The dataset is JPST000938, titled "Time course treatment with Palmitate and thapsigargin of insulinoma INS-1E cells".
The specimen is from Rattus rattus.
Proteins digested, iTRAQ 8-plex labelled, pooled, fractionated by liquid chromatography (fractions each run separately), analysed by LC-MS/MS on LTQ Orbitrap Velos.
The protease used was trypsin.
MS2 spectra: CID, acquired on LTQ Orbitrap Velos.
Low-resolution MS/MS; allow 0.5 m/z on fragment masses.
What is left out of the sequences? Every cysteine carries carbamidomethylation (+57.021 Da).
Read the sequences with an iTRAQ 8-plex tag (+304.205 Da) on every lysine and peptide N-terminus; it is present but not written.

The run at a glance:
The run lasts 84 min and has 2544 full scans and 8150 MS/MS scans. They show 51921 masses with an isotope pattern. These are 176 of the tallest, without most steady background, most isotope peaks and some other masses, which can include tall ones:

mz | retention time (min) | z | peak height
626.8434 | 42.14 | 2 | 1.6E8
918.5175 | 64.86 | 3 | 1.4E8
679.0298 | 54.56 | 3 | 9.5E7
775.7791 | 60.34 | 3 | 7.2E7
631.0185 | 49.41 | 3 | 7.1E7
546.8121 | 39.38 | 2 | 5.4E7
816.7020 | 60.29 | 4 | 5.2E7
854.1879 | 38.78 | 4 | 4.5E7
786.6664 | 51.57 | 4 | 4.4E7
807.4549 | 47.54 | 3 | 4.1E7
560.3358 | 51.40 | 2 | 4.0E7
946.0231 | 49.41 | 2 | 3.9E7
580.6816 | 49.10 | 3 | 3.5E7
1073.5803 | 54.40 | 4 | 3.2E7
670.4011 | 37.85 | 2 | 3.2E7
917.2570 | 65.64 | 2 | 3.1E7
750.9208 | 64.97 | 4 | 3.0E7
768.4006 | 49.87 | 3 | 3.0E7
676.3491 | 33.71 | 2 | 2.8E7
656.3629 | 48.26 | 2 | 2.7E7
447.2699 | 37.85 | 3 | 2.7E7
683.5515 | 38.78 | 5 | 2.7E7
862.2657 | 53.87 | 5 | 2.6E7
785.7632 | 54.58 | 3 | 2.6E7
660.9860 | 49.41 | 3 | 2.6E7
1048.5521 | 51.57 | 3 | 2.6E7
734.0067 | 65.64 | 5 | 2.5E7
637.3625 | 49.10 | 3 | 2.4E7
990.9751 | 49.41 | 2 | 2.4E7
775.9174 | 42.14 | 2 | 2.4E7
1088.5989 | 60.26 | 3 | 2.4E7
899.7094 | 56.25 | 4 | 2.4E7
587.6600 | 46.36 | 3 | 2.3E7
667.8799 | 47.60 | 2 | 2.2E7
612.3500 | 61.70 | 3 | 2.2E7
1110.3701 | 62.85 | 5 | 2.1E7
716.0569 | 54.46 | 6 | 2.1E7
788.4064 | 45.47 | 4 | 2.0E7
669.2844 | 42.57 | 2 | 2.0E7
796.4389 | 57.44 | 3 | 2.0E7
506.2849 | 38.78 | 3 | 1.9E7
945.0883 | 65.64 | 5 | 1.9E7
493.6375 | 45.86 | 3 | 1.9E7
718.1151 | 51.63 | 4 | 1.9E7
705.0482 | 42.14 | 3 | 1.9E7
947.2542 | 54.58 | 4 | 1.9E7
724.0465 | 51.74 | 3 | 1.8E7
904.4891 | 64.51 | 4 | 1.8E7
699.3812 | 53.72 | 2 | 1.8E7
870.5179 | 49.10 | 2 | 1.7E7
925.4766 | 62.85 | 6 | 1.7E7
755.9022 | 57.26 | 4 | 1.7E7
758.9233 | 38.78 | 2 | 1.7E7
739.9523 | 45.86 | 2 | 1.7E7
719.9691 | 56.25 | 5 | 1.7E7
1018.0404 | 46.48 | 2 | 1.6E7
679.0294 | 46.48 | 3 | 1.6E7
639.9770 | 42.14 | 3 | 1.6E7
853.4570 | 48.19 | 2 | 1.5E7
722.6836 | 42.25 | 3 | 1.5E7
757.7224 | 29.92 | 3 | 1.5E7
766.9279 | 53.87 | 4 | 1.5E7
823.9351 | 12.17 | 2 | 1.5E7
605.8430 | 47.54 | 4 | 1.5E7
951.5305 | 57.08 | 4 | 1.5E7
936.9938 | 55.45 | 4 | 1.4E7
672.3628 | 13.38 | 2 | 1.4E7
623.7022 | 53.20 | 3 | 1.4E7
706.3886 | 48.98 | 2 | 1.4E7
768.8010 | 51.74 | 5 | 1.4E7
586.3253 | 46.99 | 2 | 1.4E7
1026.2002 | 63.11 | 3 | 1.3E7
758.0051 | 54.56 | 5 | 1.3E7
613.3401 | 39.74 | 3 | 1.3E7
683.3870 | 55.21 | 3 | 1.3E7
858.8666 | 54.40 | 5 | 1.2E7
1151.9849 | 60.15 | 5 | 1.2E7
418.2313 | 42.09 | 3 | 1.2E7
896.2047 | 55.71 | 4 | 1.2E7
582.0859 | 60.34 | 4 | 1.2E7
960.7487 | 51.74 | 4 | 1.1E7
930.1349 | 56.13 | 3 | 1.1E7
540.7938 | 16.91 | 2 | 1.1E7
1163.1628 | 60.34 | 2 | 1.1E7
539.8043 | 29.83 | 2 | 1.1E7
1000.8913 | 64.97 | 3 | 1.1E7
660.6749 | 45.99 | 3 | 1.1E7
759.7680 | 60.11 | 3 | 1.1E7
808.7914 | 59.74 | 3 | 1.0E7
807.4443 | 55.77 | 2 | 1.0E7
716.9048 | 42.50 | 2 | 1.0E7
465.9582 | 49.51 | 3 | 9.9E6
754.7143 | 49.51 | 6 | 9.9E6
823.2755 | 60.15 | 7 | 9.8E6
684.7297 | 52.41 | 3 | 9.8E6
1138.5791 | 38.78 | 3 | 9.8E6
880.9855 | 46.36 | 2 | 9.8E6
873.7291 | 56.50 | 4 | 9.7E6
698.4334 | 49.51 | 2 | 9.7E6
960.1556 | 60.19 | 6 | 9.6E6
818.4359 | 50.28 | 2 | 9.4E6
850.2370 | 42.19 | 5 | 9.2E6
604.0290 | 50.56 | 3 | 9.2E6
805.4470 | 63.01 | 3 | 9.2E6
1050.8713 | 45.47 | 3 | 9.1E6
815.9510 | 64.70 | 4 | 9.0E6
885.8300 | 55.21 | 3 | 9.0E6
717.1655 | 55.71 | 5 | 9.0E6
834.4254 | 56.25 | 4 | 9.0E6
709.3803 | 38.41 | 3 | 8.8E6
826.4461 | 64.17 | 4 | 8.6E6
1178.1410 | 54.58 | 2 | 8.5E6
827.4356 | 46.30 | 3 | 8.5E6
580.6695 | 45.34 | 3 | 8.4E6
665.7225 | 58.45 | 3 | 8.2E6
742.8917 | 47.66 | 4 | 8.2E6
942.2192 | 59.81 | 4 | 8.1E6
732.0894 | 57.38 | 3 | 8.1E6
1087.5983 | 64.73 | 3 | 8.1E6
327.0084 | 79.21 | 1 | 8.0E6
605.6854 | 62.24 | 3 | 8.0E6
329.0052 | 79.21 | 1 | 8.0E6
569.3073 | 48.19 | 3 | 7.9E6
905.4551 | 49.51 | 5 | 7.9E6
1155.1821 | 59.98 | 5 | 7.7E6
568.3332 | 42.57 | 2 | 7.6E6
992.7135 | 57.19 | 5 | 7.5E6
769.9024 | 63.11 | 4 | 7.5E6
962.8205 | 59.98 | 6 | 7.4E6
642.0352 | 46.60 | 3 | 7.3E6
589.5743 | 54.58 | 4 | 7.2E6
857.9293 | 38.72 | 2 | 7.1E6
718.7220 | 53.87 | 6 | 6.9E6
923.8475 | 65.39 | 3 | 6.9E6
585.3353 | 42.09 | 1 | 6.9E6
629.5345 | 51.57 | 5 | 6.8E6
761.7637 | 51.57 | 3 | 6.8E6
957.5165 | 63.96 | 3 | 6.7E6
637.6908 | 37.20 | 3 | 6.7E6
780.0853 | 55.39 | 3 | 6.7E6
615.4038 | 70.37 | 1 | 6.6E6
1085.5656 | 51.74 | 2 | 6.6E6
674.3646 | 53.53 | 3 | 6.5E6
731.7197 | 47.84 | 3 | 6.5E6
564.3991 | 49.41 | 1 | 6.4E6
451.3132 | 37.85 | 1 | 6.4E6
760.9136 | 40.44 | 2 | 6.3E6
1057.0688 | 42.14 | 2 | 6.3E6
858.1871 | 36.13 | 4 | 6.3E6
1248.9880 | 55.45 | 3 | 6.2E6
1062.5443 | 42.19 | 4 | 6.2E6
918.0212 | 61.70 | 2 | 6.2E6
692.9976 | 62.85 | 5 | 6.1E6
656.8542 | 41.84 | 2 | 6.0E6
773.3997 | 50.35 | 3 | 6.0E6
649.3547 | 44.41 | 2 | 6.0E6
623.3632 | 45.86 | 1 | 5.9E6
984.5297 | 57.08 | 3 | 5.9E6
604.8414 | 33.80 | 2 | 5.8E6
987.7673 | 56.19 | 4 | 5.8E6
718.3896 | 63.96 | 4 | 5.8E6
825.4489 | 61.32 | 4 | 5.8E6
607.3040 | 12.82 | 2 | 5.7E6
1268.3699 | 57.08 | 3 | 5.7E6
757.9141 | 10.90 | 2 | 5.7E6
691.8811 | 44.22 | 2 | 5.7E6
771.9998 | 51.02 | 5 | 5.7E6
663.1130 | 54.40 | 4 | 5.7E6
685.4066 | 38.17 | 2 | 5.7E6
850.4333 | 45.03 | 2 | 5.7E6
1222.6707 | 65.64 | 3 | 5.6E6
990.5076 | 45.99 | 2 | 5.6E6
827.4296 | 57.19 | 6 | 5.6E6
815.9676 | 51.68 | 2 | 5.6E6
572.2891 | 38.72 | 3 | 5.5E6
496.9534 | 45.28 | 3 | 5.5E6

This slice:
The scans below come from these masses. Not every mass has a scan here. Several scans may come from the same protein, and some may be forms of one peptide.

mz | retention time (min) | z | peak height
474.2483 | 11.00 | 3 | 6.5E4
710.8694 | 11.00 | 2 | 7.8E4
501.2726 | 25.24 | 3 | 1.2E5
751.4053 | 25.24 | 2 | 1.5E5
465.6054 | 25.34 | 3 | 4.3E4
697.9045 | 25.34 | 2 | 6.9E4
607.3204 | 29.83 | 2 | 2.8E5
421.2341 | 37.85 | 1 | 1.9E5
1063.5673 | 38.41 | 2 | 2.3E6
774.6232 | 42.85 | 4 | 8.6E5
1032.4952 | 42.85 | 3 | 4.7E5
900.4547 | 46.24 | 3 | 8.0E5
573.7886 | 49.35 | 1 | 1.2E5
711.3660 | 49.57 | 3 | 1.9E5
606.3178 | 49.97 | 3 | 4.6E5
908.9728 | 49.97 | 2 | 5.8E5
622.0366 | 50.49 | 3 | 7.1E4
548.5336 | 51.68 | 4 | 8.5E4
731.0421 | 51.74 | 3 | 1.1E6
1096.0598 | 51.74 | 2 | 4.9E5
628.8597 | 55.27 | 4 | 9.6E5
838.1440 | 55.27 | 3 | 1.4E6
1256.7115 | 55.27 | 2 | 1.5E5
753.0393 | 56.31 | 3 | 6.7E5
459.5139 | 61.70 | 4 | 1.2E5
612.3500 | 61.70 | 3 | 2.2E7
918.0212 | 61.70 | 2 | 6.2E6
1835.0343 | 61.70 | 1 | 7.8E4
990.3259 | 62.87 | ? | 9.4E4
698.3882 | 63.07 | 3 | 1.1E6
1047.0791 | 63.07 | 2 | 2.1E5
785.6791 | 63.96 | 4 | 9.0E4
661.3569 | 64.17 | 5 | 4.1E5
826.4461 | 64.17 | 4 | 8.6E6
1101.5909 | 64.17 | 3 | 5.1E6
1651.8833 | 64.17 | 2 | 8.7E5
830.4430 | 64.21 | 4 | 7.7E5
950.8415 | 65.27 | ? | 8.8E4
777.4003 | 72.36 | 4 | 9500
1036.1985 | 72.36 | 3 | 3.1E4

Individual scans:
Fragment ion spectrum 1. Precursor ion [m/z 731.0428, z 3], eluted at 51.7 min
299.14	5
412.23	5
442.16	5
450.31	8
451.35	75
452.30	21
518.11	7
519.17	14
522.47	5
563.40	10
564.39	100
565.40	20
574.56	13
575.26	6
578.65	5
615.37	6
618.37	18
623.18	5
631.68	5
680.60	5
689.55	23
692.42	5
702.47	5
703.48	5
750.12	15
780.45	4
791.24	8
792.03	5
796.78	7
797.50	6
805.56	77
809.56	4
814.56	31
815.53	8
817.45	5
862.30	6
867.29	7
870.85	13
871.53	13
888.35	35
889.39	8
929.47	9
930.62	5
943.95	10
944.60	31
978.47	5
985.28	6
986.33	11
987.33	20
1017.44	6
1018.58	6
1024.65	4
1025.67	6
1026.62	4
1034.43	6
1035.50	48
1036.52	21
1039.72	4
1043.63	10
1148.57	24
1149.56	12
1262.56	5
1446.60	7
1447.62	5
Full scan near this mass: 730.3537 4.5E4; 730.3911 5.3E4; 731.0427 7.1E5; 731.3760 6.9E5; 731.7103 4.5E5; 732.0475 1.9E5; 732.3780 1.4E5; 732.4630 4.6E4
Peaks accounted for:
| m/z | ion |
|---|---|
| 451.35 | y1 |
| 564.39 | y2 |
| 814.56 | y4 |
| 929.47 | y5 |
| 1043.63 | y6 |
| 522.47 | y6++ |
| 615.37 | b2 |
| 702.47 | b3 |
| 817.45 | b4 |
| 888.35 | b5 |
| 1035.50 | b6 |
| 1148.57 | b7 |
| 1262.56 | b8 |
| 689.55 | b9++ |
| 797.50 | y4-NH3 |
| 805.56 | b11-H2O++ |
| 870.85 | b12++ or y12++ |
| 565.40 | y2 13C |
| 815.53 | y4 13C |
| 889.39 | b5 13C |
| 930.62 | y5 13C |
| 1036.52 | b6 13C |
| 1149.56 | b7 13C |
Proposed peptide: M[Oxidation]YSDAFLNDSYLK (0.99)
Protein: Cohesin subunit SA (Stag2, A0A0G2K4D9, Rattus norvegicus)

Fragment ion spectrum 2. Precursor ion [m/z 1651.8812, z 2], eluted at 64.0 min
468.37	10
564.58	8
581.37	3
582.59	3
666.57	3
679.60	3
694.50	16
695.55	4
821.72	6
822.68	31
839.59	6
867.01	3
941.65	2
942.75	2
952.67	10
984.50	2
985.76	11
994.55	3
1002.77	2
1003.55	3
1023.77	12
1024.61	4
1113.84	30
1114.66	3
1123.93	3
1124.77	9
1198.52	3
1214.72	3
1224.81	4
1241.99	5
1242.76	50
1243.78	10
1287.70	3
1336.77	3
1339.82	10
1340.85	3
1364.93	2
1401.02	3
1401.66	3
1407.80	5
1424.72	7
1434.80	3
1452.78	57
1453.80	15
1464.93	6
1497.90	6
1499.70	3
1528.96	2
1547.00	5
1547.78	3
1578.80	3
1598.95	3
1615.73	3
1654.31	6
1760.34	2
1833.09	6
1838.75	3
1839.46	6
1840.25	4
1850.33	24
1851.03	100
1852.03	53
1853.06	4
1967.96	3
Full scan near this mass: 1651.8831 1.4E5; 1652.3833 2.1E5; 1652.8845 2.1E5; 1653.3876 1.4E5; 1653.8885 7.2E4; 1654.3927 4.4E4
Peaks accounted for:
| m/z | ion |
|---|---|
| 564.58 | y2 |
| 679.60 | y3 |
| 839.59 | y4 |
| 952.67 | y5 |
| 1023.77 | y6 |
| 1124.77 | y7 |
| 1336.77 | y9 |
| 1464.93 | y10 |
| 1851.03 | y13 |
| 468.37 | b1 |
| 581.37 | b2 |
| 694.50 | b3 |
| 822.68 | b4 |
| 985.76 | b5 |
| 1113.84 | b6 |
| 1242.76 | b7 |
| 1339.82 | b8 |
| 1452.78 | b9 |
| 1833.09 | y13-H2O |
| 1224.81 | b7-H2O |
| 1434.80 | b9-H2O |
| 666.57 | a3 |
| 1214.72 | a7 |
| 695.55 | b3 13C |
| 1024.61 | y6 13C |
| 1114.66 | b6 13C |
| 1243.78 | b7 13C |
| 1340.85 | b8 13C |
| 1453.80 | b9 13C |
| 1852.03 | y13 13C |
Proposed peptide: YLLQYQEPIPCEQLVTALCDIK (0.99)
Protein: Proteasome subunit alpha type-4 (Psma4, P21670, Rattus norvegicus)

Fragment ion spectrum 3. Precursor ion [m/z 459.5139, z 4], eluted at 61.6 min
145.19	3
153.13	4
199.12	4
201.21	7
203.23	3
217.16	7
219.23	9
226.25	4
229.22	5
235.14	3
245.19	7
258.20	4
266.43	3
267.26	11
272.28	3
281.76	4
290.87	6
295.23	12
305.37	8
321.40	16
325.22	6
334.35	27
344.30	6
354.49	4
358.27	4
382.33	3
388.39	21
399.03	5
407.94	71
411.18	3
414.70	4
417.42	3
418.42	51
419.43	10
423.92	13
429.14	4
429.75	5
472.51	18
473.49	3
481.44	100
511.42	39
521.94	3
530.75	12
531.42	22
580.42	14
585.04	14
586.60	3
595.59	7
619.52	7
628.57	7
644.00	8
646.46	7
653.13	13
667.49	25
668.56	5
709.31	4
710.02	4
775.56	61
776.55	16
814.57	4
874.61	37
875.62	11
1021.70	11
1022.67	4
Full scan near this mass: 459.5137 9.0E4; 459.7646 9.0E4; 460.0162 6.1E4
Peaks accounted for:
| m/z | ion |
|---|---|
| 226.25 | y1++ |
| 580.42 | y2 |
| 290.87 | y2++ |
| 667.49 | y3 |
| 334.35 | y3++ |
| 814.57 | y4 |
| 407.94 | y4++ |
| 481.44 | y5++ |
| 530.75 | y6++ |
| 595.59 | y7++ |
| 653.13 | y8++ |
| 418.42 | b1 |
| 646.46 | b3 |
| 775.56 | b4 |
| 388.39 | b4++ |
| 874.61 | b5 |
| 1021.70 | b6 |
| 511.42 | b6++ |
| 585.04 | b7++ |
| 472.51 | y5-H2O++ |
| 419.43 | b1 13C |
| 668.56 | y3 13C |
| 776.55 | b4 13C |
| 875.62 | b5 13C |
| 1022.67 | b6 13C |
Proposed peptide: LLDEVFFSEK (0.99)
Protein: Proteasome subunit alpha type-4 (Psma4, P21670, Rattus norvegicus)

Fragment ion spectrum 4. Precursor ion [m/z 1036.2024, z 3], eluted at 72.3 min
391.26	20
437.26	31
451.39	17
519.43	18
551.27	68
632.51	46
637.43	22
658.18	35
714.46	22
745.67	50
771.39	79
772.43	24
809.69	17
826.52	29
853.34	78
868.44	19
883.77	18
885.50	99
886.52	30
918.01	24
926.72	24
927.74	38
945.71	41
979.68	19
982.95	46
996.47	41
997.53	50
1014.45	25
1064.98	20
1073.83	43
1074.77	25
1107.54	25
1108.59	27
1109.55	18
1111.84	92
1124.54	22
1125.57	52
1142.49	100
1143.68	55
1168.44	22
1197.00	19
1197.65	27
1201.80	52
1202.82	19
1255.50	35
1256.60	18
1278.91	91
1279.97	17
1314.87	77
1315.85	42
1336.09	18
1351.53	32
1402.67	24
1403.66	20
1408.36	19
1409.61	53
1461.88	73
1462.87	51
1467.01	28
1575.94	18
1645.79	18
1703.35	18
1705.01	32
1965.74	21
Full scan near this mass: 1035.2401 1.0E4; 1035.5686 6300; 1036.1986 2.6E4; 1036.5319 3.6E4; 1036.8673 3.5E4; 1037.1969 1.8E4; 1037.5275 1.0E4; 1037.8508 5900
Peaks accounted for:
| m/z | ion |
|---|---|
| 437.26 | y3 |
| 551.27 | y4 |
| 714.46 | y5 |
| 771.39 | y6 |
| 885.50 | y7 |
| 1014.45 | y8 |
| 1142.49 | y9 |
| 1255.50 | y10 |
| 1402.67 | y11 |
| 1645.79 | y13 |
| 1351.53 | y22++ |
| 519.43 | b2 |
| 632.51 | b3 |
| 745.67 | b4 |
| 945.71 | b6 |
| 1073.83 | b7 |
| 1201.80 | b8 |
| 1314.87 | b9 |
| 1461.88 | b10 |
| 1575.94 | b11 |
| 1705.01 | b12 |
| 853.34 | b12++ |
| 926.72 | b13++ |
| 982.95 | b14++ |
| 1111.84 | b16++ |
| 1197.00 | b18++ |
| 1278.91 | b19++ |
| 1336.09 | b20++ |
| 1409.61 | b21++ |
| 1467.01 | b22++ |
| 868.44 | y7-NH3 |
| 996.47 | y8-H2O |
| 1124.54 | y9-H2O |
| 772.43 | y6 13C |
| 886.52 | y7 13C |
| 1074.77 | b7 13C |
| 1143.68 | y9 13C |
| 1202.82 | b8 13C |
| 1256.60 | y10 13C |
| 1315.85 | b9 13C |
| 1403.66 | y11 13C |
| 1462.87 | b10 13C |
Proposed peptide: TLILSLQQLFNEM[Oxidation]IQENGYNFDR (0.90)
Protein: Cohesin subunit SA (Stag2, A0A0G2K4D9, Rattus norvegicus)

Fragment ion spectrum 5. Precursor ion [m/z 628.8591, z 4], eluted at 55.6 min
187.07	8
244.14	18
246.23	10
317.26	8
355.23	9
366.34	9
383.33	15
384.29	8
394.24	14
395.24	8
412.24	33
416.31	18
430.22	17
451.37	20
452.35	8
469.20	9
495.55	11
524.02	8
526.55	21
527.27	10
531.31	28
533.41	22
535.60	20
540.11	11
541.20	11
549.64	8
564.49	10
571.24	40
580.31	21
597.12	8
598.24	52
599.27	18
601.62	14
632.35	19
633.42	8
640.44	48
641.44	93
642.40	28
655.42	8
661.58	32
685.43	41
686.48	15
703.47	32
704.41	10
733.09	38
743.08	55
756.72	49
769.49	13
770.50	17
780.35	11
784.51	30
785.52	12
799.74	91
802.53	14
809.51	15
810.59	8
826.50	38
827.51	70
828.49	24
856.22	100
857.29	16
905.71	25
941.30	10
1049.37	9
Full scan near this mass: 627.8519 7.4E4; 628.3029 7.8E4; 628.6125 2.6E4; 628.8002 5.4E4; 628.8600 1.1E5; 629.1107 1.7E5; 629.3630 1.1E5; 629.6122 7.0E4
Peaks accounted for:
| m/z | ion |
|---|---|
| 246.23 | y2 |
| 317.26 | y3 |
| 416.31 | y4 |
| 531.31 | y5 |
| 632.35 | y6 |
| 703.47 | y7 |
| 802.53 | y8 |
| 685.43 | b6++ |
| 743.08 | b7++ |
| 799.74 | b8++ |
| 856.22 | b9++ |
| 905.71 | b10++ |
| 941.30 | b11++ |
| 1049.37 | b13++ |
| 633.42 | y6 13C |
| 704.41 | y7 13C |
Proposed peptide: FKDEQIDILVATDVAAR (0.99)
Protein: Probable ATP-dependent RNA helicase DDX27 (Ddx27, B1H269, Rattus norvegicus)

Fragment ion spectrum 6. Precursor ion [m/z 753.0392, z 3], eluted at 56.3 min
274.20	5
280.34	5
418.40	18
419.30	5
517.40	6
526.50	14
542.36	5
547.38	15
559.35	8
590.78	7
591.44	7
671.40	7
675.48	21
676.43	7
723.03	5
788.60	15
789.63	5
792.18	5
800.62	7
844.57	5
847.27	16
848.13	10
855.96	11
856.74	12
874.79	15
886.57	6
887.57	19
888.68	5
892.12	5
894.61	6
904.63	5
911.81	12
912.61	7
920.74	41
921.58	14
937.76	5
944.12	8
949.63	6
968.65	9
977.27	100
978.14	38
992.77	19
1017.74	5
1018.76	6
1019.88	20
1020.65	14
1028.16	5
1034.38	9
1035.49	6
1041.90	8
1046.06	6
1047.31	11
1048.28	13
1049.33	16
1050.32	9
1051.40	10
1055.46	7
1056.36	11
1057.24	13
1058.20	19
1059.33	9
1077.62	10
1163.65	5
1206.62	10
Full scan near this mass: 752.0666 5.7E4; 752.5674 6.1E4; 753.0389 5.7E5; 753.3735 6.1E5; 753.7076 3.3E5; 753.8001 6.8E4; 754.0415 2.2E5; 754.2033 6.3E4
Peaks accounted for:
| m/z | ion |
|---|---|
| 559.35 | y4 |
| 280.34 | y4++ |
| 904.63 | y7 |
| 526.50 | y8++ |
| 590.78 | y9++ |
| 792.18 | y12++ |
| 855.96 | y13++ |
| 920.74 | y14++ |
| 418.40 | b1 |
| 547.38 | b2 |
| 675.48 | b3 |
| 788.60 | b4 |
| 1077.62 | b6 |
| 1206.62 | b7 |
| 992.77 | b13++ |
| 542.36 | y4-NH3 |
| 671.40 | y5-NH3 |
| 517.40 | y8-H2O++ |
| 1163.65 | y9-NH3 |
| 419.30 | b1 13C |
| 676.43 | b3 13C |
| 789.63 | b4 13C |
Proposed peptide: LEQLCEEFSEEERVR (0.99)
Protein: Gametogenetin-binding protein 2 (Ggnbp2, Q6GVH5, Rattus norvegicus)

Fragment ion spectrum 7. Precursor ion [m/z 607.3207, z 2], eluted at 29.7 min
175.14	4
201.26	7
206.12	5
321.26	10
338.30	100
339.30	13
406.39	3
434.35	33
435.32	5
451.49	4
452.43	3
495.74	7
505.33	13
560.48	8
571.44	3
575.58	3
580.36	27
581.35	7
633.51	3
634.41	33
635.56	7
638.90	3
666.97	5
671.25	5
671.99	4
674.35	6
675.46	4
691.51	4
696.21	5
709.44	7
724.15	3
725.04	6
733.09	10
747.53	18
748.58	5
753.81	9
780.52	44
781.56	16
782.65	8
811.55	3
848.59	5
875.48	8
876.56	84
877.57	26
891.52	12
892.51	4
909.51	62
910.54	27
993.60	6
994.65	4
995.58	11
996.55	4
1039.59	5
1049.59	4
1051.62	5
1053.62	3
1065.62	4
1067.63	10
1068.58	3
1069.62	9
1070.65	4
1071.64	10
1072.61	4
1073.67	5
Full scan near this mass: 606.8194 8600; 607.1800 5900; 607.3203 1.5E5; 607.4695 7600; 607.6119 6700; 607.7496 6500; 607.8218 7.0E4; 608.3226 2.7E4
Peaks accounted for:
| m/z | ion |
|---|---|
| 175.14 | y1 |
| 338.30 | y2 |
| 580.36 | y4 |
| 709.44 | y5 |
| 780.52 | y6 |
| 434.35 | b1 |
| 505.33 | b2 |
| 634.41 | b3 |
| 747.53 | b4 |
| 876.56 | b5 |
| 1039.59 | b6 |
| 321.26 | y2-NH3 |
| 691.51 | y5-H2O |
| 406.39 | a1 |
| 848.59 | a5 |
| 435.32 | b1 13C |
| 581.35 | y4 13C |
| 635.56 | b3 13C |
| 748.58 | b4 13C |
| 781.56 | y6 13C |
| 877.57 | b5 13C |
Proposed peptide: EAEIEYR (0.99)
Protein: Proton-coupled zinc antiporter SLC30A9, mitochondrial (Slc30a9, A0A8I5ZUD8, Rattus norvegicus)

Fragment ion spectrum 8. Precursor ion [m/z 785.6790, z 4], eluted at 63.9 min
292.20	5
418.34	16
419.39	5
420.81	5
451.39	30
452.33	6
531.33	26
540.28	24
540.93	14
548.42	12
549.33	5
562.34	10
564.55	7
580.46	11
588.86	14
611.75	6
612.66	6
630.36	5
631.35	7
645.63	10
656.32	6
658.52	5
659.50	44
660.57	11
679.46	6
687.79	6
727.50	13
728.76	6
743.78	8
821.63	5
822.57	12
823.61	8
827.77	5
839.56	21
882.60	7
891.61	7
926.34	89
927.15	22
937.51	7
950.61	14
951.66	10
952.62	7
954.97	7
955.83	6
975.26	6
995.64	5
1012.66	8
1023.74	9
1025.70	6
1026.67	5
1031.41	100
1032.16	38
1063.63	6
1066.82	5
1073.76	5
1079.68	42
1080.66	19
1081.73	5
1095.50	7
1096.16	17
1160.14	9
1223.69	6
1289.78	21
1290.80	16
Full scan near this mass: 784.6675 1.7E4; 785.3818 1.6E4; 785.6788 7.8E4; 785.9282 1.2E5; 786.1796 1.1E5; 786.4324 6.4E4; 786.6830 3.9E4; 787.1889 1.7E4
Compared with scan 2, this peptide measures about 163.06 Da lighter. The peaks in common include scan 2's y2, y3, y4 and y6. Shifted by that mass: scan 2's b2 to 418.34 (b1 here), b4 to 659.50 (b3 here), b5 to 822.57 (b4 here), b6 to 950.61 (b5 here), b7 to 1079.68 (b6 here).
Peaks accounted for:
| m/z | ion |
|---|---|
| 451.39 | y1 |
| 564.55 | y2 |
| 679.46 | y3 |
| 839.56 | y4 |
| 1023.74 | y6 |
| 1223.69 | y8 |
| 926.34 | y13++ |
| 1031.41 | y15++ |
| 418.34 | b1 |
| 659.50 | b3 |
| 822.57 | b4 |
| 950.61 | b5 |
| 1079.68 | b6 |
| 588.86 | b7++ |
| 1289.78 | b8 |
| 645.63 | b8++ |
| 419.39 | b1 13C |
| 452.33 | y1 13C |
| 660.57 | b3 13C |
| 823.61 | b4 13C |
| 951.66 | b5 13C |
| 1080.66 | b6 13C |
| 1290.80 | b8 13C |
Proposed peptide: LLQYQEPIPCEQLVTALCDIK (0.99)
Protein: Proteasome subunit alpha type-4 (Psma4, P21670, Rattus norvegicus)

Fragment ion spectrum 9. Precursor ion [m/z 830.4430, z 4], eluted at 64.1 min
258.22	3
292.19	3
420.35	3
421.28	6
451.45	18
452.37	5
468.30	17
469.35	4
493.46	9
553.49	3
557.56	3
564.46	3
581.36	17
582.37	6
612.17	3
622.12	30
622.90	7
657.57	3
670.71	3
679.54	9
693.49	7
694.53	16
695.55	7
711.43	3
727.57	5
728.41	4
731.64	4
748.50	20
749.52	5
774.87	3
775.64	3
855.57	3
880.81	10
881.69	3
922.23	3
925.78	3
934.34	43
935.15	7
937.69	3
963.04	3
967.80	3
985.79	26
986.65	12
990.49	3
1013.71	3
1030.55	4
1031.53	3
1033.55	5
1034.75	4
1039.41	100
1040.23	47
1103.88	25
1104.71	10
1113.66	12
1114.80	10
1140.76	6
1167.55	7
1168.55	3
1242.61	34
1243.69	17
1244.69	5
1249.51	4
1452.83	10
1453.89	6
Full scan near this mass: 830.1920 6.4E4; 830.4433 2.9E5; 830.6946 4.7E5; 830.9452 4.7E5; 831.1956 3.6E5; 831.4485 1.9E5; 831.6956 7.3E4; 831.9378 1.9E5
Peaks accounted for: none made
Proposed peptide: no reliable match

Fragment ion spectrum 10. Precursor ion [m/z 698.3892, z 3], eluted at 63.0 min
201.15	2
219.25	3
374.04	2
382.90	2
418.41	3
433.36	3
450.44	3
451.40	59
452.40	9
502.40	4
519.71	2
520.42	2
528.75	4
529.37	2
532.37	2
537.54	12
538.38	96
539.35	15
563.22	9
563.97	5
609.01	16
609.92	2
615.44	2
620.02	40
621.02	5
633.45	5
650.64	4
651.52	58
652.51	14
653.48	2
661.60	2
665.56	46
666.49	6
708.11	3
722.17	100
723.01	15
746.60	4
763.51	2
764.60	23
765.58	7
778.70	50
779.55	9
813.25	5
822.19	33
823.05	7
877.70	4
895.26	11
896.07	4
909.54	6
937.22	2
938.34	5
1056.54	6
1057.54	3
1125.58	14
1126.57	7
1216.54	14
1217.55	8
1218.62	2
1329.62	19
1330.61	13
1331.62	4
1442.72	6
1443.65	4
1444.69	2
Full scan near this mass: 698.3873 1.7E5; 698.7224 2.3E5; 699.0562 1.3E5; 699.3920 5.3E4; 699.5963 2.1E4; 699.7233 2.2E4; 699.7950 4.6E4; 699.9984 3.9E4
Peaks accounted for:
| m/z | ion |
|---|---|
| 451.40 | y1 |
| 538.38 | y2 |
| 651.52 | y3 |
| 764.60 | y4 |
| 877.70 | y5 |
| 650.64 | y8++ |
| 708.11 | y9++ |
| 418.41 | b1 |
| 532.37 | b2 |
| 909.54 | b5 |
| 1056.54 | b6 |
| 528.75 | b6++ |
| 1216.54 | b7 |
| 609.01 | b7++ |
| 1329.62 | b8 |
| 665.56 | b8++ |
| 1442.72 | b9 |
| 722.17 | b9++ |
| 778.70 | b10++ |
| 822.19 | b11++ |
| 433.36 | y1-H2O |
| 520.42 | y2-H2O |
| 633.45 | y3-H2O |
| 746.60 | y4-H2O |
| 452.40 | y1 13C |
| 539.35 | y2 13C |
| 652.51 | y3 13C |
| 765.58 | y4 13C |
| 1057.54 | b6 13C |
| 1217.55 | b7 13C |
| 1330.61 | b8 13C |
| 1443.65 | b9 13C |
Proposed peptide: LNFDDFCIILSK (0.99)
Protein: EF-hand calcium binding domain 7 (Efcab7, A0A8I5Y0R4, Rattus norvegicus)

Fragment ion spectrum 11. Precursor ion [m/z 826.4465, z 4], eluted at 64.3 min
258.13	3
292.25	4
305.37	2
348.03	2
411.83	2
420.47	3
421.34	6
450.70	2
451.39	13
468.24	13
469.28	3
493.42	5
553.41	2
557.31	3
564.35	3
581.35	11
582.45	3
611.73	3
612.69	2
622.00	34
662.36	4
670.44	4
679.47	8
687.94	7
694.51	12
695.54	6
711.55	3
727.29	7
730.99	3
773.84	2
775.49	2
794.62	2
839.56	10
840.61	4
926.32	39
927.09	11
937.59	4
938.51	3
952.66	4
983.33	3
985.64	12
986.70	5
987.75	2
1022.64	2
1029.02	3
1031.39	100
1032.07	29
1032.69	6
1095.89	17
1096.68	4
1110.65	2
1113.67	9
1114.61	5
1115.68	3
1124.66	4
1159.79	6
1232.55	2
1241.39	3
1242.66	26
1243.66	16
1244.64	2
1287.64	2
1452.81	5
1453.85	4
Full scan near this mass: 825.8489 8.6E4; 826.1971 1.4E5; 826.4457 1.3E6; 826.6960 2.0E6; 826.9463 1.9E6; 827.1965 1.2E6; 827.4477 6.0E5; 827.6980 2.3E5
The same neutral mass as scan 2, at another charge and at about the same time. Recurring here: that scan's b6, b7, b9, y2, y3, y4, y5 and y7.
Peaks accounted for:
| m/z | ion |
|---|---|
| 451.39 | y1 |
| 564.35 | y2 |
| 679.47 | y3 |
| 839.56 | y4 |
| 420.47 | y4++ |
| 952.66 | y5 |
| 1124.66 | y7 |
| 926.32 | y13++ |
| 1031.39 | y15++ |
| 1095.89 | y16++ |
| 1159.79 | y17++ |
| 1241.39 | y18++ |
| 468.24 | b1 |
| 581.35 | b2 |
| 694.51 | b3 |
| 985.64 | b5 |
| 1113.67 | b6 |
| 1242.66 | b7 |
| 622.00 | b7++ |
| 1452.81 | b9 |
| 553.41 | a2 |
| 469.28 | b1 13C |
| 582.45 | b2 13C |
| 695.54 | b3 13C |
| 840.61 | y4 13C |
| 986.70 | b5 13C |
| 1114.61 | b6 13C |
| 1243.66 | b7 13C |
| 1453.85 | b9 13C |
Proposed peptide: YLLQYQEPIPCEQLVTALCDIK (0.99)
Protein: Proteasome subunit alpha type-4 (Psma4, P21670, Rattus norvegicus)

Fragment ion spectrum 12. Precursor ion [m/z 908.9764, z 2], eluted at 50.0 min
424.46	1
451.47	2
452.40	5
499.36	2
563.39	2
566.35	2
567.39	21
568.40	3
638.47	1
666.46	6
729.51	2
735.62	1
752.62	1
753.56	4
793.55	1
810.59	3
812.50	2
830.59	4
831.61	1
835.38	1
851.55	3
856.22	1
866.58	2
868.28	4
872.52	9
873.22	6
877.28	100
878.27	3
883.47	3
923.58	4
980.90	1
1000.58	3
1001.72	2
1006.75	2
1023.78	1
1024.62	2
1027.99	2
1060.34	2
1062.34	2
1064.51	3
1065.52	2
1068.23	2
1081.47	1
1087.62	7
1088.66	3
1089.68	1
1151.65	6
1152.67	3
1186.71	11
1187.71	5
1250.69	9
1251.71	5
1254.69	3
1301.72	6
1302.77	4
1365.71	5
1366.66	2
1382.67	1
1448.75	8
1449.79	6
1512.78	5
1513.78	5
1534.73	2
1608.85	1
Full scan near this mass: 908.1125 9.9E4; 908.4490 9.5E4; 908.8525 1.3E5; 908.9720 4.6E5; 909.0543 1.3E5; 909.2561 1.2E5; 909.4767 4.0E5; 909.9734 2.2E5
Peaks accounted for:
| m/z | ion |
|---|---|
| 563.39 | y4 |
| 1064.51 | y9 |
| 1151.65 | y10 |
| 1250.69 | y11 |
| 452.40 | b1 |
| 567.39 | b2 |
| 666.46 | b3 |
| 753.56 | b4 |
| 810.59 | b5 |
| 923.58 | b6 |
| 1024.62 | b7 |
| 1254.69 | b9 |
| 1512.78 | b11-NH3 |
| 568.40 | b2 13C |
| 1065.52 | y9 13C |
| 1152.67 | y10 13C |
| 1251.71 | y11 13C |
| 1513.78 | b11-NH3 13C |
Proposed peptide: FDVSGLTTEQM[Oxidation]LR (0.99)
Protein: Exopolyphosphatase PRUNE1 (Prune1, Q6AYG3, Rattus norvegicus)

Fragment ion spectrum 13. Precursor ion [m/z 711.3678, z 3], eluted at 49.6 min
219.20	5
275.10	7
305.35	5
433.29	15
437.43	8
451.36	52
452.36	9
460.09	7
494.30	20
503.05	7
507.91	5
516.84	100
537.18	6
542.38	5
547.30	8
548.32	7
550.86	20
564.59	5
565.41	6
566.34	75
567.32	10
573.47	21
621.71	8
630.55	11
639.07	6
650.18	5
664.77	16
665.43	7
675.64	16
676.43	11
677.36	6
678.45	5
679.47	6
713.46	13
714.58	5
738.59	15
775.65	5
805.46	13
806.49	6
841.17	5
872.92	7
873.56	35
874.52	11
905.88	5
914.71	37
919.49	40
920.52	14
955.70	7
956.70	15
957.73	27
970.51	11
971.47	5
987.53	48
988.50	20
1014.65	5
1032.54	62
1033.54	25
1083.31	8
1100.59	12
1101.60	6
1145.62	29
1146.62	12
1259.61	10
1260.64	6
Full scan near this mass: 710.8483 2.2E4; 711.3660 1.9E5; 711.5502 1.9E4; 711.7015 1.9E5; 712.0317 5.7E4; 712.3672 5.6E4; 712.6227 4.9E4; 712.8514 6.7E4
Peaks accounted for:
| m/z | ion |
|---|---|
| 451.36 | y1 |
| 566.34 | y2 |
| 713.46 | y3 |
| 873.56 | y4 |
| 437.43 | y4++ |
| 987.53 | y5 |
| 494.30 | y5++ |
| 1100.59 | y6 |
| 550.86 | y6++ |
| 664.77 | y8++ |
| 433.29 | b1 |
| 547.30 | b2 |
| 805.46 | b4 |
| 919.49 | b5 |
| 1032.54 | b6 |
| 516.84 | b6++ |
| 1145.62 | b7 |
| 573.47 | b7++ |
| 1259.61 | b8 |
| 630.55 | b8++ |
| 970.51 | y5-NH3 |
| 1014.65 | b6-H2O |
| 507.91 | b6-H2O++ |
| 452.36 | y1 13C |
| 567.32 | y2 13C |
| 714.58 | y3 13C |
| 806.49 | b4 13C |
| 874.52 | y4 13C |
| 920.52 | b5 13C |
| 971.47 | y5-NH3 13C |
| 988.50 | y5 13C |
| 1033.54 | b6 13C |
| 1101.60 | y6 13C |
| 1146.62 | b7 13C |
| 1260.64 | b8 13C |
Proposed peptide: QNEENILNCFDK (0.99)
Protein: Pre-mRNA-processing factor 39 (Prpf39, D4A5S9, Rattus norvegicus)

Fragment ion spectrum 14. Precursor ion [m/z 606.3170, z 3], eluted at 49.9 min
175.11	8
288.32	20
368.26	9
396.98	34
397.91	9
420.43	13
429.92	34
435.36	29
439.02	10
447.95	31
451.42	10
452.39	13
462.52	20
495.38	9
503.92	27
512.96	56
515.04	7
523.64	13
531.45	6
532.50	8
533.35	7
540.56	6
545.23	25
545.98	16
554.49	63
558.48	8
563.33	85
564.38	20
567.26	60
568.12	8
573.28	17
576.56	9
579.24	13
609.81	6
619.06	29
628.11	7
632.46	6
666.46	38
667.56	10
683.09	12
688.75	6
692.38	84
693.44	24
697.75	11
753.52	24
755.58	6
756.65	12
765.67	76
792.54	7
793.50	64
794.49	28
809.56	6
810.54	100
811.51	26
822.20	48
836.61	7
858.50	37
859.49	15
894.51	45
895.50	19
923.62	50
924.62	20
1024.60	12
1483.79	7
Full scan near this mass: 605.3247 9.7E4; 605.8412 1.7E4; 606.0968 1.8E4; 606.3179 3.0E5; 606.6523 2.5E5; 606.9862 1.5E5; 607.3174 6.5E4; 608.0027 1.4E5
The same neutral mass as scan 12, in a different charge state and at about the same time. Shared peaks include scan 12's b1, b2, b3, b4, b5, b6, b7 and y4.
Peaks accounted for:
| m/z | ion |
|---|---|
| 175.11 | y1 |
| 288.32 | y2 |
| 435.36 | y3 |
| 563.33 | y4 |
| 692.38 | y5 |
| 793.50 | y6 |
| 894.51 | y7 |
| 447.95 | y7++ |
| 576.56 | y10++ |
| 452.39 | b1 |
| 567.26 | b2 |
| 666.46 | b3 |
| 753.52 | b4 |
| 810.54 | b5 |
| 923.62 | b6 |
| 462.52 | b6++ |
| 1024.60 | b7 |
| 512.96 | b7++ |
| 628.11 | b9++ |
| 765.67 | b11++ |
| 822.20 | b12++ |
| 439.02 | y7-H2O++ |
| 495.38 | y8-H2O++ |
| 792.54 | b5-H2O |
| 503.92 | b7-H2O++ |
| 554.49 | b8-H2O++ |
| 619.06 | b9-H2O++ |
| 683.09 | b10-H2O++ |
| 756.65 | b11-H2O++ |
| 564.38 | y4 13C |
| 568.12 | b2 13C |
| 667.56 | b3 13C |
| 693.44 | y5 13C |
| 794.49 | y6 13C |
| 811.51 | b5 13C |
| 895.50 | y7 13C |
| 924.62 | b6 13C |
Proposed peptide: FDVSGLTTEQM[Oxidation]LR (0.99)
Protein: Exopolyphosphatase PRUNE1 (Prune1, Q6AYG3, Rattus norvegicus)

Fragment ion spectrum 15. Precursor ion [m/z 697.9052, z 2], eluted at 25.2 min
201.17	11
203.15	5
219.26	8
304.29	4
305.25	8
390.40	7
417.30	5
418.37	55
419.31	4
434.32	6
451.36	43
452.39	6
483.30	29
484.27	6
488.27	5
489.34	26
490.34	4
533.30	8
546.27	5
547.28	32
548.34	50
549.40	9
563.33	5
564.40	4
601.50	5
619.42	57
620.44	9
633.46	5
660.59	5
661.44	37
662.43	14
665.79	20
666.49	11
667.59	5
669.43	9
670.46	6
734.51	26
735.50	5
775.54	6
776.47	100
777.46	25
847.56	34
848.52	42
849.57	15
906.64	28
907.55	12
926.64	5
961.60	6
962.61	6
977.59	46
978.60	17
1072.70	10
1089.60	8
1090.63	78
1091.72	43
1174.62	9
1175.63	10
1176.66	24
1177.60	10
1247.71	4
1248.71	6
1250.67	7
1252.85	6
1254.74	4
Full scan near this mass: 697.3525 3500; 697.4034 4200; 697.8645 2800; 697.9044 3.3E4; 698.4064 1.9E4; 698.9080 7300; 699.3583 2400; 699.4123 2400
Peaks accounted for:
| m/z | ion |
|---|---|
| 451.36 | y1 |
| 548.34 | y2 |
| 619.42 | y3 |
| 734.51 | y4 |
| 849.57 | y5 |
| 906.64 | y6 |
| 977.59 | y7 |
| 418.37 | b1 |
| 661.44 | b4 |
| 776.47 | b5 |
| 847.56 | b6 |
| 434.32 | y1-NH3 |
| 601.50 | y3-H2O |
| 926.64 | b7-H2O |
| 390.40 | a1 |
| 633.46 | a4 |
| 489.34 | b2 or y7++ |
| 419.31 | b1 13C |
| 452.39 | y1 13C |
| 549.40 | y2 13C |
| 620.44 | y3 13C |
| 662.43 | b4 13C |
| 735.50 | y4 13C |
| 777.46 | b5 13C |
| 907.55 | y6 13C |
| 978.60 | y7 13C |
Proposed peptide: LAGDDAPK (0.99)
Protein: Chromodomain helicase DNA binding protein 9 (Chd9, A0A0G2JXQ2, Rattus norvegicus)

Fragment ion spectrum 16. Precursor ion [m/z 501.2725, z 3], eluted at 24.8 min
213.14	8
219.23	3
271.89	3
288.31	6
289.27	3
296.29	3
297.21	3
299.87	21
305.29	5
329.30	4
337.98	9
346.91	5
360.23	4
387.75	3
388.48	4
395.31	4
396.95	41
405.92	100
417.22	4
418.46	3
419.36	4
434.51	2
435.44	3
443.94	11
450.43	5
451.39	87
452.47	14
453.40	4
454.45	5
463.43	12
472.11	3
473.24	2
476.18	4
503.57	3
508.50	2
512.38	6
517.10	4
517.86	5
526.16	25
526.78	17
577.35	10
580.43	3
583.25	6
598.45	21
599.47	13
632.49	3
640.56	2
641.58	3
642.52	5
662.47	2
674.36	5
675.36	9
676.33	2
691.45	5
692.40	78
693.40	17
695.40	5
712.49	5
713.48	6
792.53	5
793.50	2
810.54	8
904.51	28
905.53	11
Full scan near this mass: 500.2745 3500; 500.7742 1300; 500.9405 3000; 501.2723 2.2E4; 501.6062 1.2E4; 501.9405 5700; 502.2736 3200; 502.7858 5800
Peaks accounted for:
| m/z | ion |
|---|---|
| 451.39 | y1 |
| 598.45 | y2 |
| 299.87 | y2++ |
| 713.48 | y3 |
| 810.54 | y4 |
| 405.92 | y4++ |
| 463.43 | y5++ |
| 419.36 | b1 |
| 577.35 | b3 |
| 692.40 | b4 |
| 395.31 | b5++ |
| 904.51 | b6 |
| 526.16 | b7++ |
| 580.43 | y2-H2O |
| 396.95 | y4-H2O++ |
| 674.36 | b4-H2O |
| 675.36 | b4-NH3 |
| 337.98 | b4-H2O++ |
| 443.94 | b6-H2O++ |
| 452.47 | y1 13C |
| 676.33 | b4-NH3 13C |
| 693.40 | b4 13C |
| 905.53 | b6 13C |
Proposed peptide: NGTDPDFK (0.99)
Protein: Protein diaphanous homolog 1 (Diaph1, F1M775, Rattus norvegicus)

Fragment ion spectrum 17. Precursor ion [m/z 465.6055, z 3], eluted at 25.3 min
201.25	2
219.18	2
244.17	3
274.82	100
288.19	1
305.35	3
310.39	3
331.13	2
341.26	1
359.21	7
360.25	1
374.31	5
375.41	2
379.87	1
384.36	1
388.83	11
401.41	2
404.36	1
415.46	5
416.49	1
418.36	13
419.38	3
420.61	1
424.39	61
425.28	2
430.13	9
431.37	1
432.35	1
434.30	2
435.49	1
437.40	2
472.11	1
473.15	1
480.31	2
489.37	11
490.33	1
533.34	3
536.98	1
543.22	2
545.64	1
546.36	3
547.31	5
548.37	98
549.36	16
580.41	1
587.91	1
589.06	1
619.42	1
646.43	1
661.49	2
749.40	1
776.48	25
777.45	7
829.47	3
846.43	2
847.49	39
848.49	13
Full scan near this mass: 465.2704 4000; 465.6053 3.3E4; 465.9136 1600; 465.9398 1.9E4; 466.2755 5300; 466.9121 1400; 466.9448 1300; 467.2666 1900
The same neutral mass as scan 15, in a different charge state and at about the same time. Recurring here: scan 15's b1, b5, b6 and y2.
Peaks accounted for:
| m/z | ion |
|---|---|
| 548.37 | y2 |
| 274.82 | y2++ |
| 310.39 | y3++ |
| 418.36 | b1 |
| 489.37 | b2 |
| 546.36 | b3 |
| 776.48 | b5 |
| 388.83 | b5++ |
| 847.49 | b6 |
| 424.39 | b6++ |
| 829.47 | b6-H2O |
| 415.46 | b6-H2O++ |
| 419.38 | b1 13C |
| 490.33 | b2 13C |
| 549.36 | y2 13C |
| 777.45 | b5 13C |
| 848.49 | b6 13C |
Proposed peptide: LAGDDAPK (0.95)
Protein: Chromodomain helicase DNA binding protein 9 (Chd9, A0A0G2JXQ2, Rattus norvegicus)

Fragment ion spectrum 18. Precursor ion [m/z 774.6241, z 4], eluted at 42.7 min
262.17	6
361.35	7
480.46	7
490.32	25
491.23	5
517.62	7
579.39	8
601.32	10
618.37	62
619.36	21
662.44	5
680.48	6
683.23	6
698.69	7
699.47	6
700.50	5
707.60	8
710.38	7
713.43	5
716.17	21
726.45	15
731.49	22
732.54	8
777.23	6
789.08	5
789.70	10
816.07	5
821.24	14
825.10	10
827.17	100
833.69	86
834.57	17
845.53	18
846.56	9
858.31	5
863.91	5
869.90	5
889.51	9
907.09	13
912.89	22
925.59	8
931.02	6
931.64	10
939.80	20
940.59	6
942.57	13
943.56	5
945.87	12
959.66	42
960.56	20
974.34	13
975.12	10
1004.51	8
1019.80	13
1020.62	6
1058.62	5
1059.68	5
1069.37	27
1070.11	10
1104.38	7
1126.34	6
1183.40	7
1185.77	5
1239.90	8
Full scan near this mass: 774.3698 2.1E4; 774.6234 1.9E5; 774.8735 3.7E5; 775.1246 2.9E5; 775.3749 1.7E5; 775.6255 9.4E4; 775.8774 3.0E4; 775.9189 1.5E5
Peaks accounted for:
| m/z | ion |
|---|---|
| 262.17 | y2 |
| 361.35 | y3 |
| 490.32 | y4 |
| 618.37 | y5 |
| 731.49 | y6 |
| 845.53 | y7 |
| 959.66 | y8 |
| 480.46 | y8++ |
| 1058.62 | y9 |
| 716.17 | y12++ |
| 1104.38 | y16++ |
| 1185.77 | y17++ |
| 579.39 | b2 |
| 726.45 | b3 |
| 889.51 | b4 |
| 1004.51 | b5 |
| 833.69 | b8++ |
| 939.80 | b10++ |
| 1019.80 | b11++ |
| 1069.37 | b12++ |
| 1126.34 | b13++ |
| 1239.90 | b15++ |
| 713.43 | y6-H2O |
| 942.57 | y8-NH3 |
| 491.23 | y4 13C |
| 619.36 | y5 13C |
| 732.54 | y6 13C |
| 846.56 | y7 13C |
| 943.56 | y8-NH3 13C |
| 960.56 | y8 13C |
Proposed peptide: CNFYDNKDPDCVNNLQEVSR (0.99)
Protein: Carboxypeptidase (Ctsa, A6JXC2, Rattus norvegicus)

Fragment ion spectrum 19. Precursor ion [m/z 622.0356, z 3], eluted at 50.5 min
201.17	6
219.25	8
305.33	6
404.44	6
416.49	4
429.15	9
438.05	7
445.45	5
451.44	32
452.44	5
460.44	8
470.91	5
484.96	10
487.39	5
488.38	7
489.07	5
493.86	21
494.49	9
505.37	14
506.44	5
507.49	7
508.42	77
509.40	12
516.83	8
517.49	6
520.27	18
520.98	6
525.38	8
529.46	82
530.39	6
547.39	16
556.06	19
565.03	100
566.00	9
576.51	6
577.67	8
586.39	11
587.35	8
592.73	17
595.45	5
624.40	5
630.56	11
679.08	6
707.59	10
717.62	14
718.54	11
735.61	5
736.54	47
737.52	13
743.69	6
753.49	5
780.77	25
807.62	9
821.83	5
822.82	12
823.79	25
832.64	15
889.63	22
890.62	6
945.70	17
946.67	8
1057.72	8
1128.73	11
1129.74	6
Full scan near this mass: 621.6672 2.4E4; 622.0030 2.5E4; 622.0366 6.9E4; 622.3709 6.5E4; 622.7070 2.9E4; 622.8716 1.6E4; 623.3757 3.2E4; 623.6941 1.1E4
Peaks accounted for:
| m/z | ion |
|---|---|
| 451.44 | y1 |
| 508.42 | y2 |
| 736.54 | y4 |
| 807.62 | y5 |
| 404.44 | y5++ |
| 516.83 | y8++ |
| 505.37 | b2 |
| 717.62 | b4 |
| 832.64 | b5 |
| 889.63 | b6 |
| 445.45 | b6++ |
| 493.86 | b7++ |
| 1057.72 | b8 |
| 529.46 | b8++ |
| 1128.73 | b9 |
| 565.03 | b9++ |
| 679.08 | b11++ |
| 707.59 | b12++ |
| 487.39 | b2-H2O |
| 586.39 | b3-H2O |
| 484.96 | b7-H2O++ |
| 556.06 | b9-H2O++ |
| 576.51 | a3 |
| 452.44 | y1 13C |
| 506.44 | b2 13C |
| 509.40 | y2 13C |
| 737.52 | y4 13C |
| 890.62 | b6 13C |
Proposed peptide: SLVLDGPAALDGK (0.99)
Protein: Membrane-associated guanylate kinase, WW and PDZ domain-containing protein 1 (Magi1, Q4L1J4, Rattus norvegicus)

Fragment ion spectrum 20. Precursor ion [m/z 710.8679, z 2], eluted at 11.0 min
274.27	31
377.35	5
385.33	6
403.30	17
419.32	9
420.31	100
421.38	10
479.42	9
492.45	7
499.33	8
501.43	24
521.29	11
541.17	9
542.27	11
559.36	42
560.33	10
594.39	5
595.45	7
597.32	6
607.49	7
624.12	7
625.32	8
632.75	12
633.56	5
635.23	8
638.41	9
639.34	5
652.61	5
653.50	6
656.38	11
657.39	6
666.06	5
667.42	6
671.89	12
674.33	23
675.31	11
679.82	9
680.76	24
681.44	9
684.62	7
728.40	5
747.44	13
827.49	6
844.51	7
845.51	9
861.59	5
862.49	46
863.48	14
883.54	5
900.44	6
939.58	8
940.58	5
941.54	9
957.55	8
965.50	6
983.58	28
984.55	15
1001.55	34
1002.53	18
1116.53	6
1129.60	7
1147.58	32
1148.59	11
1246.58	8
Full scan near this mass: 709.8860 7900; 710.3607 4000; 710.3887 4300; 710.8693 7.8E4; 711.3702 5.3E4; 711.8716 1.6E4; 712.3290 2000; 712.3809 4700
Peaks accounted for:
| m/z | ion |
|---|---|
| 274.27 | y2 |
| 403.30 | y3 |
| 559.36 | y4 |
| 674.33 | y5 |
| 900.44 | y7 |
| 1001.55 | y8 |
| 501.43 | y8++ |
| 420.31 | b1 |
| 521.29 | b2 |
| 747.44 | b4 |
| 862.49 | b5 |
| 1147.58 | b7 |
| 1246.58 | b8 |
| 385.33 | y3-H2O |
| 542.27 | y4-NH3 |
| 656.38 | y5-H2O |
| 883.54 | y7-NH3 |
| 983.58 | y8-H2O |
| 844.51 | b5-H2O |
| 1129.60 | b7-H2O |
| 421.38 | b1 13C |
| 560.33 | y4 13C |
| 675.31 | y5 13C |
| 863.48 | b5 13C |
| 1002.53 | y8 13C |
| 1148.59 | b7 13C |
Proposed peptide: DTPEDREVR (0.99)
Protein: Proteasome assembly chaperone 1 (Psmg1, A6KPT1, Rattus norvegicus)

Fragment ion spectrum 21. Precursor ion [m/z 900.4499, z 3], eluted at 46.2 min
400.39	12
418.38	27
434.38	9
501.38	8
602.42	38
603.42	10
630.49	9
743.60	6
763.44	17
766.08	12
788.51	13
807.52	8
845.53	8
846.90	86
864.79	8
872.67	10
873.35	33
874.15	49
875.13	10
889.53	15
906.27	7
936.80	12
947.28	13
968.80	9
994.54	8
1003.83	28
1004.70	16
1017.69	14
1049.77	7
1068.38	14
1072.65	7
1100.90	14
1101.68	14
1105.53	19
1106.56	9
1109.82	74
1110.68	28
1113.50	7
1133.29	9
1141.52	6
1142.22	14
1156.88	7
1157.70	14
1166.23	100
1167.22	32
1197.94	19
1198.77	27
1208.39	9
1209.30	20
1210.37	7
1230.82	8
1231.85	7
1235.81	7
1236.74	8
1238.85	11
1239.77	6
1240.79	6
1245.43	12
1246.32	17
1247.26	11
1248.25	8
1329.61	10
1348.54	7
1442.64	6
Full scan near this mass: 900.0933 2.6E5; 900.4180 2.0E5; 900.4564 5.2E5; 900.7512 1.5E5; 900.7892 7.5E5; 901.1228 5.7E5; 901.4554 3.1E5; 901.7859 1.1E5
Peaks accounted for:
| m/z | ion |
|---|---|
| 602.42 | y6 |
| 788.51 | y8 |
| 889.53 | y9 |
| 1105.53 | y11 |
| 1348.54 | y13 |
| 947.28 | y18++ |
| 1003.83 | y19++ |
| 1068.38 | y20++ |
| 1141.52 | y21++ |
| 418.38 | b1 |
| 807.52 | b4 |
| 906.27 | b13++ |
| 1049.77 | b16++ |
| 1113.50 | b18++ |
| 994.54 | y19-H2O++ |
| 603.42 | y6 13C |
| 1106.56 | y11 13C |
Proposed peptide: LM[Oxidation]ELSATRENETDTGEAGVSLR (0.99)
Protein: Centrosomal protein 170 (Cep170, A0A0G2K315, Rattus norvegicus)

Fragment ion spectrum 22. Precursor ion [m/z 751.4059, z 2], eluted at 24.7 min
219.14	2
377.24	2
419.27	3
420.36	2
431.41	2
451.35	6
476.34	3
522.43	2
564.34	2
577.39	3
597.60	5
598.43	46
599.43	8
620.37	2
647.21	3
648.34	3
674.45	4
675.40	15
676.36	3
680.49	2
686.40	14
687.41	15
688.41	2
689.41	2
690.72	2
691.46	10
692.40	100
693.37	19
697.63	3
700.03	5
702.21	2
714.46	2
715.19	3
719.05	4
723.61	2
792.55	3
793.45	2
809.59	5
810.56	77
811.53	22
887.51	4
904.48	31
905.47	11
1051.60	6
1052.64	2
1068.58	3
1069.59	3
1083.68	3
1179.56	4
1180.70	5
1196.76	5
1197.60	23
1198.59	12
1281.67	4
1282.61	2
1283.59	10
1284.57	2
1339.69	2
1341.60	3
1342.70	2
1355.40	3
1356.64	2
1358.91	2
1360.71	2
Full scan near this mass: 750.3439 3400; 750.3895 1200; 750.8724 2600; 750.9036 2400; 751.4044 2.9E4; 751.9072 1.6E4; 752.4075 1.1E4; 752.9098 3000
The same neutral mass as scan 16, at another charge and at about the same time. The peaks in common include scan 16's b1, b3, b4, b6, y1, y2 and y4.
Peaks accounted for:
| m/z | ion |
|---|---|
| 451.35 | y1 |
| 598.43 | y2 |
| 810.56 | y4 |
| 1083.68 | y7 |
| 419.27 | b1 |
| 476.34 | b2 |
| 577.39 | b3 |
| 692.40 | b4 |
| 904.48 | b6 |
| 1051.60 | b7 |
| 792.55 | y4-H2O |
| 674.45 | b4-H2O |
| 675.40 | b4-NH3 |
| 887.51 | b6-NH3 |
| 599.43 | y2 13C |
| 676.36 | b4-NH3 13C |
| 693.37 | b4 13C |
| 811.53 | y4 13C |
| 905.47 | b6 13C |
| 1052.64 | b7 13C |
Proposed peptide: NGTDPDFK (0.99)
Protein: Protein diaphanous homolog 1 (Diaph1, F1M775, Rattus norvegicus)

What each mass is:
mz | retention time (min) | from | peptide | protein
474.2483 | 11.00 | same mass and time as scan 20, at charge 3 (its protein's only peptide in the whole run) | DTPEDREVR | Psmg1 (rests on one peptide)
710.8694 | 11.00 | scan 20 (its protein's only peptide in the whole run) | DTPEDREVR | Psmg1 (rests on one peptide)
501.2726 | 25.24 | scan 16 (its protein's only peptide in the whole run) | NGTDPDFK | Diaph1 (rests on one peptide)
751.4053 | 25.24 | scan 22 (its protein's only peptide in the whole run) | NGTDPDFK | Diaph1 (rests on one peptide)
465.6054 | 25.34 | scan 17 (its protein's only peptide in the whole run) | LAGDDAPK | Chd9 (rests on one peptide)
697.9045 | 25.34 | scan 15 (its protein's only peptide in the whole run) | LAGDDAPK | Chd9 (rests on one peptide)
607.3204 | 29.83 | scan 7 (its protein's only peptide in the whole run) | EAEIEYR | Slc30a9 (rests on one peptide)
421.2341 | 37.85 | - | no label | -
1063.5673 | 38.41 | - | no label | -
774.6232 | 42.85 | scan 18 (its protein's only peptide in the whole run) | CNFYDNKDPDCVNNLQEVSR | Ctsa (rests on one peptide)
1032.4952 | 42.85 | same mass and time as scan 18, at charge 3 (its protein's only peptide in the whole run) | CNFYDNKDPDCVNNLQEVSR | Ctsa (rests on one peptide)
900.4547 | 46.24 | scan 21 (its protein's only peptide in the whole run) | LM[Oxidation]ELSATRENETDTGEAGVSLR | Cep170 (rests on one peptide)
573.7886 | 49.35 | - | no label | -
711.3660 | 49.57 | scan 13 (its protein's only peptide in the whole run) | QNEENILNCFDK | Prpf39 (rests on one peptide)
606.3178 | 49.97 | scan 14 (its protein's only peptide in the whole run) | FDVSGLTTEQM[Oxidation]LR | Prune1 (rests on one peptide)
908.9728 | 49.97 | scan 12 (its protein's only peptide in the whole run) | FDVSGLTTEQM[Oxidation]LR | Prune1 (rests on one peptide)
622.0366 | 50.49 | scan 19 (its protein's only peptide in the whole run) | SLVLDGPAALDGK | Magi1 (rests on one peptide)
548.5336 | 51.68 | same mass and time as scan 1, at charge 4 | M[Oxidation]YSDAFLNDSYLK | Stag2
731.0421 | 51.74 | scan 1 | M[Oxidation]YSDAFLNDSYLK | Stag2
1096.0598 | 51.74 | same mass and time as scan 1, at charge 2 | M[Oxidation]YSDAFLNDSYLK | Stag2
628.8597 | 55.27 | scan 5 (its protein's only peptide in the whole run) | FKDEQIDILVATDVAAR | Ddx27 (rests on one peptide)
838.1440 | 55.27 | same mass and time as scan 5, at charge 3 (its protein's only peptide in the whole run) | FKDEQIDILVATDVAAR | Ddx27 (rests on one peptide)
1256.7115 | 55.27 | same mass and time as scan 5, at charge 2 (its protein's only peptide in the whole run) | FKDEQIDILVATDVAAR | Ddx27 (rests on one peptide)
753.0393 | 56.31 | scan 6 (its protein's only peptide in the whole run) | LEQLCEEFSEEERVR | Ggnbp2 (rests on one peptide)
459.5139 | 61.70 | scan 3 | LLDEVFFSEK | Psma4
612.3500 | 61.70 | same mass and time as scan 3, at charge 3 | LLDEVFFSEK | Psma4
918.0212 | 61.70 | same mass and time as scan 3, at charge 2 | LLDEVFFSEK | Psma4
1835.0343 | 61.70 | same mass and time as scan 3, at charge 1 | LLDEVFFSEK | Psma4
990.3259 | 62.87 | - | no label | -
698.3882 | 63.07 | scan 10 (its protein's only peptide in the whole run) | LNFDDFCIILSK | Efcab7 (rests on one peptide)
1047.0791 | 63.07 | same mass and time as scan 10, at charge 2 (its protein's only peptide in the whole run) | LNFDDFCIILSK | Efcab7 (rests on one peptide)
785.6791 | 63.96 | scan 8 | LLQYQEPIPCEQLVTALCDIK | Psma4
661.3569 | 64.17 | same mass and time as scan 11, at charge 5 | YLLQYQEPIPCEQLVTALCDIK | Psma4
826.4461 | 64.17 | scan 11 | YLLQYQEPIPCEQLVTALCDIK | Psma4
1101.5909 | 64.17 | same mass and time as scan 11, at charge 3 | YLLQYQEPIPCEQLVTALCDIK | Psma4
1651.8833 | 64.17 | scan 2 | YLLQYQEPIPCEQLVTALCDIK | Psma4
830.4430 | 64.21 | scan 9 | no label | -
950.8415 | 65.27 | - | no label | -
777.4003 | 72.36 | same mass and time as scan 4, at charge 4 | TLILSLQQLFNEM[Oxidation]IQENGYNFDR | Stag2
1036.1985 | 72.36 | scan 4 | TLILSLQQLFNEM[Oxidation]IQENGYNFDR | Stag2

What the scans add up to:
- Scans 1 and 4: 2 peptides of Cohesin subunit SA (Stag2, A0A0G2K4D9, Rattus norvegicus). These scans cover residues 318-330 and 918-940 of its 1268 residues.
- Scans 2, 3, 8 and 11: 3 peptides of Proteasome subunit alpha type-4 (Psma4, P21670, Rattus norvegicus). These scans cover residues 55-64 and 97-118 of its 261 residues.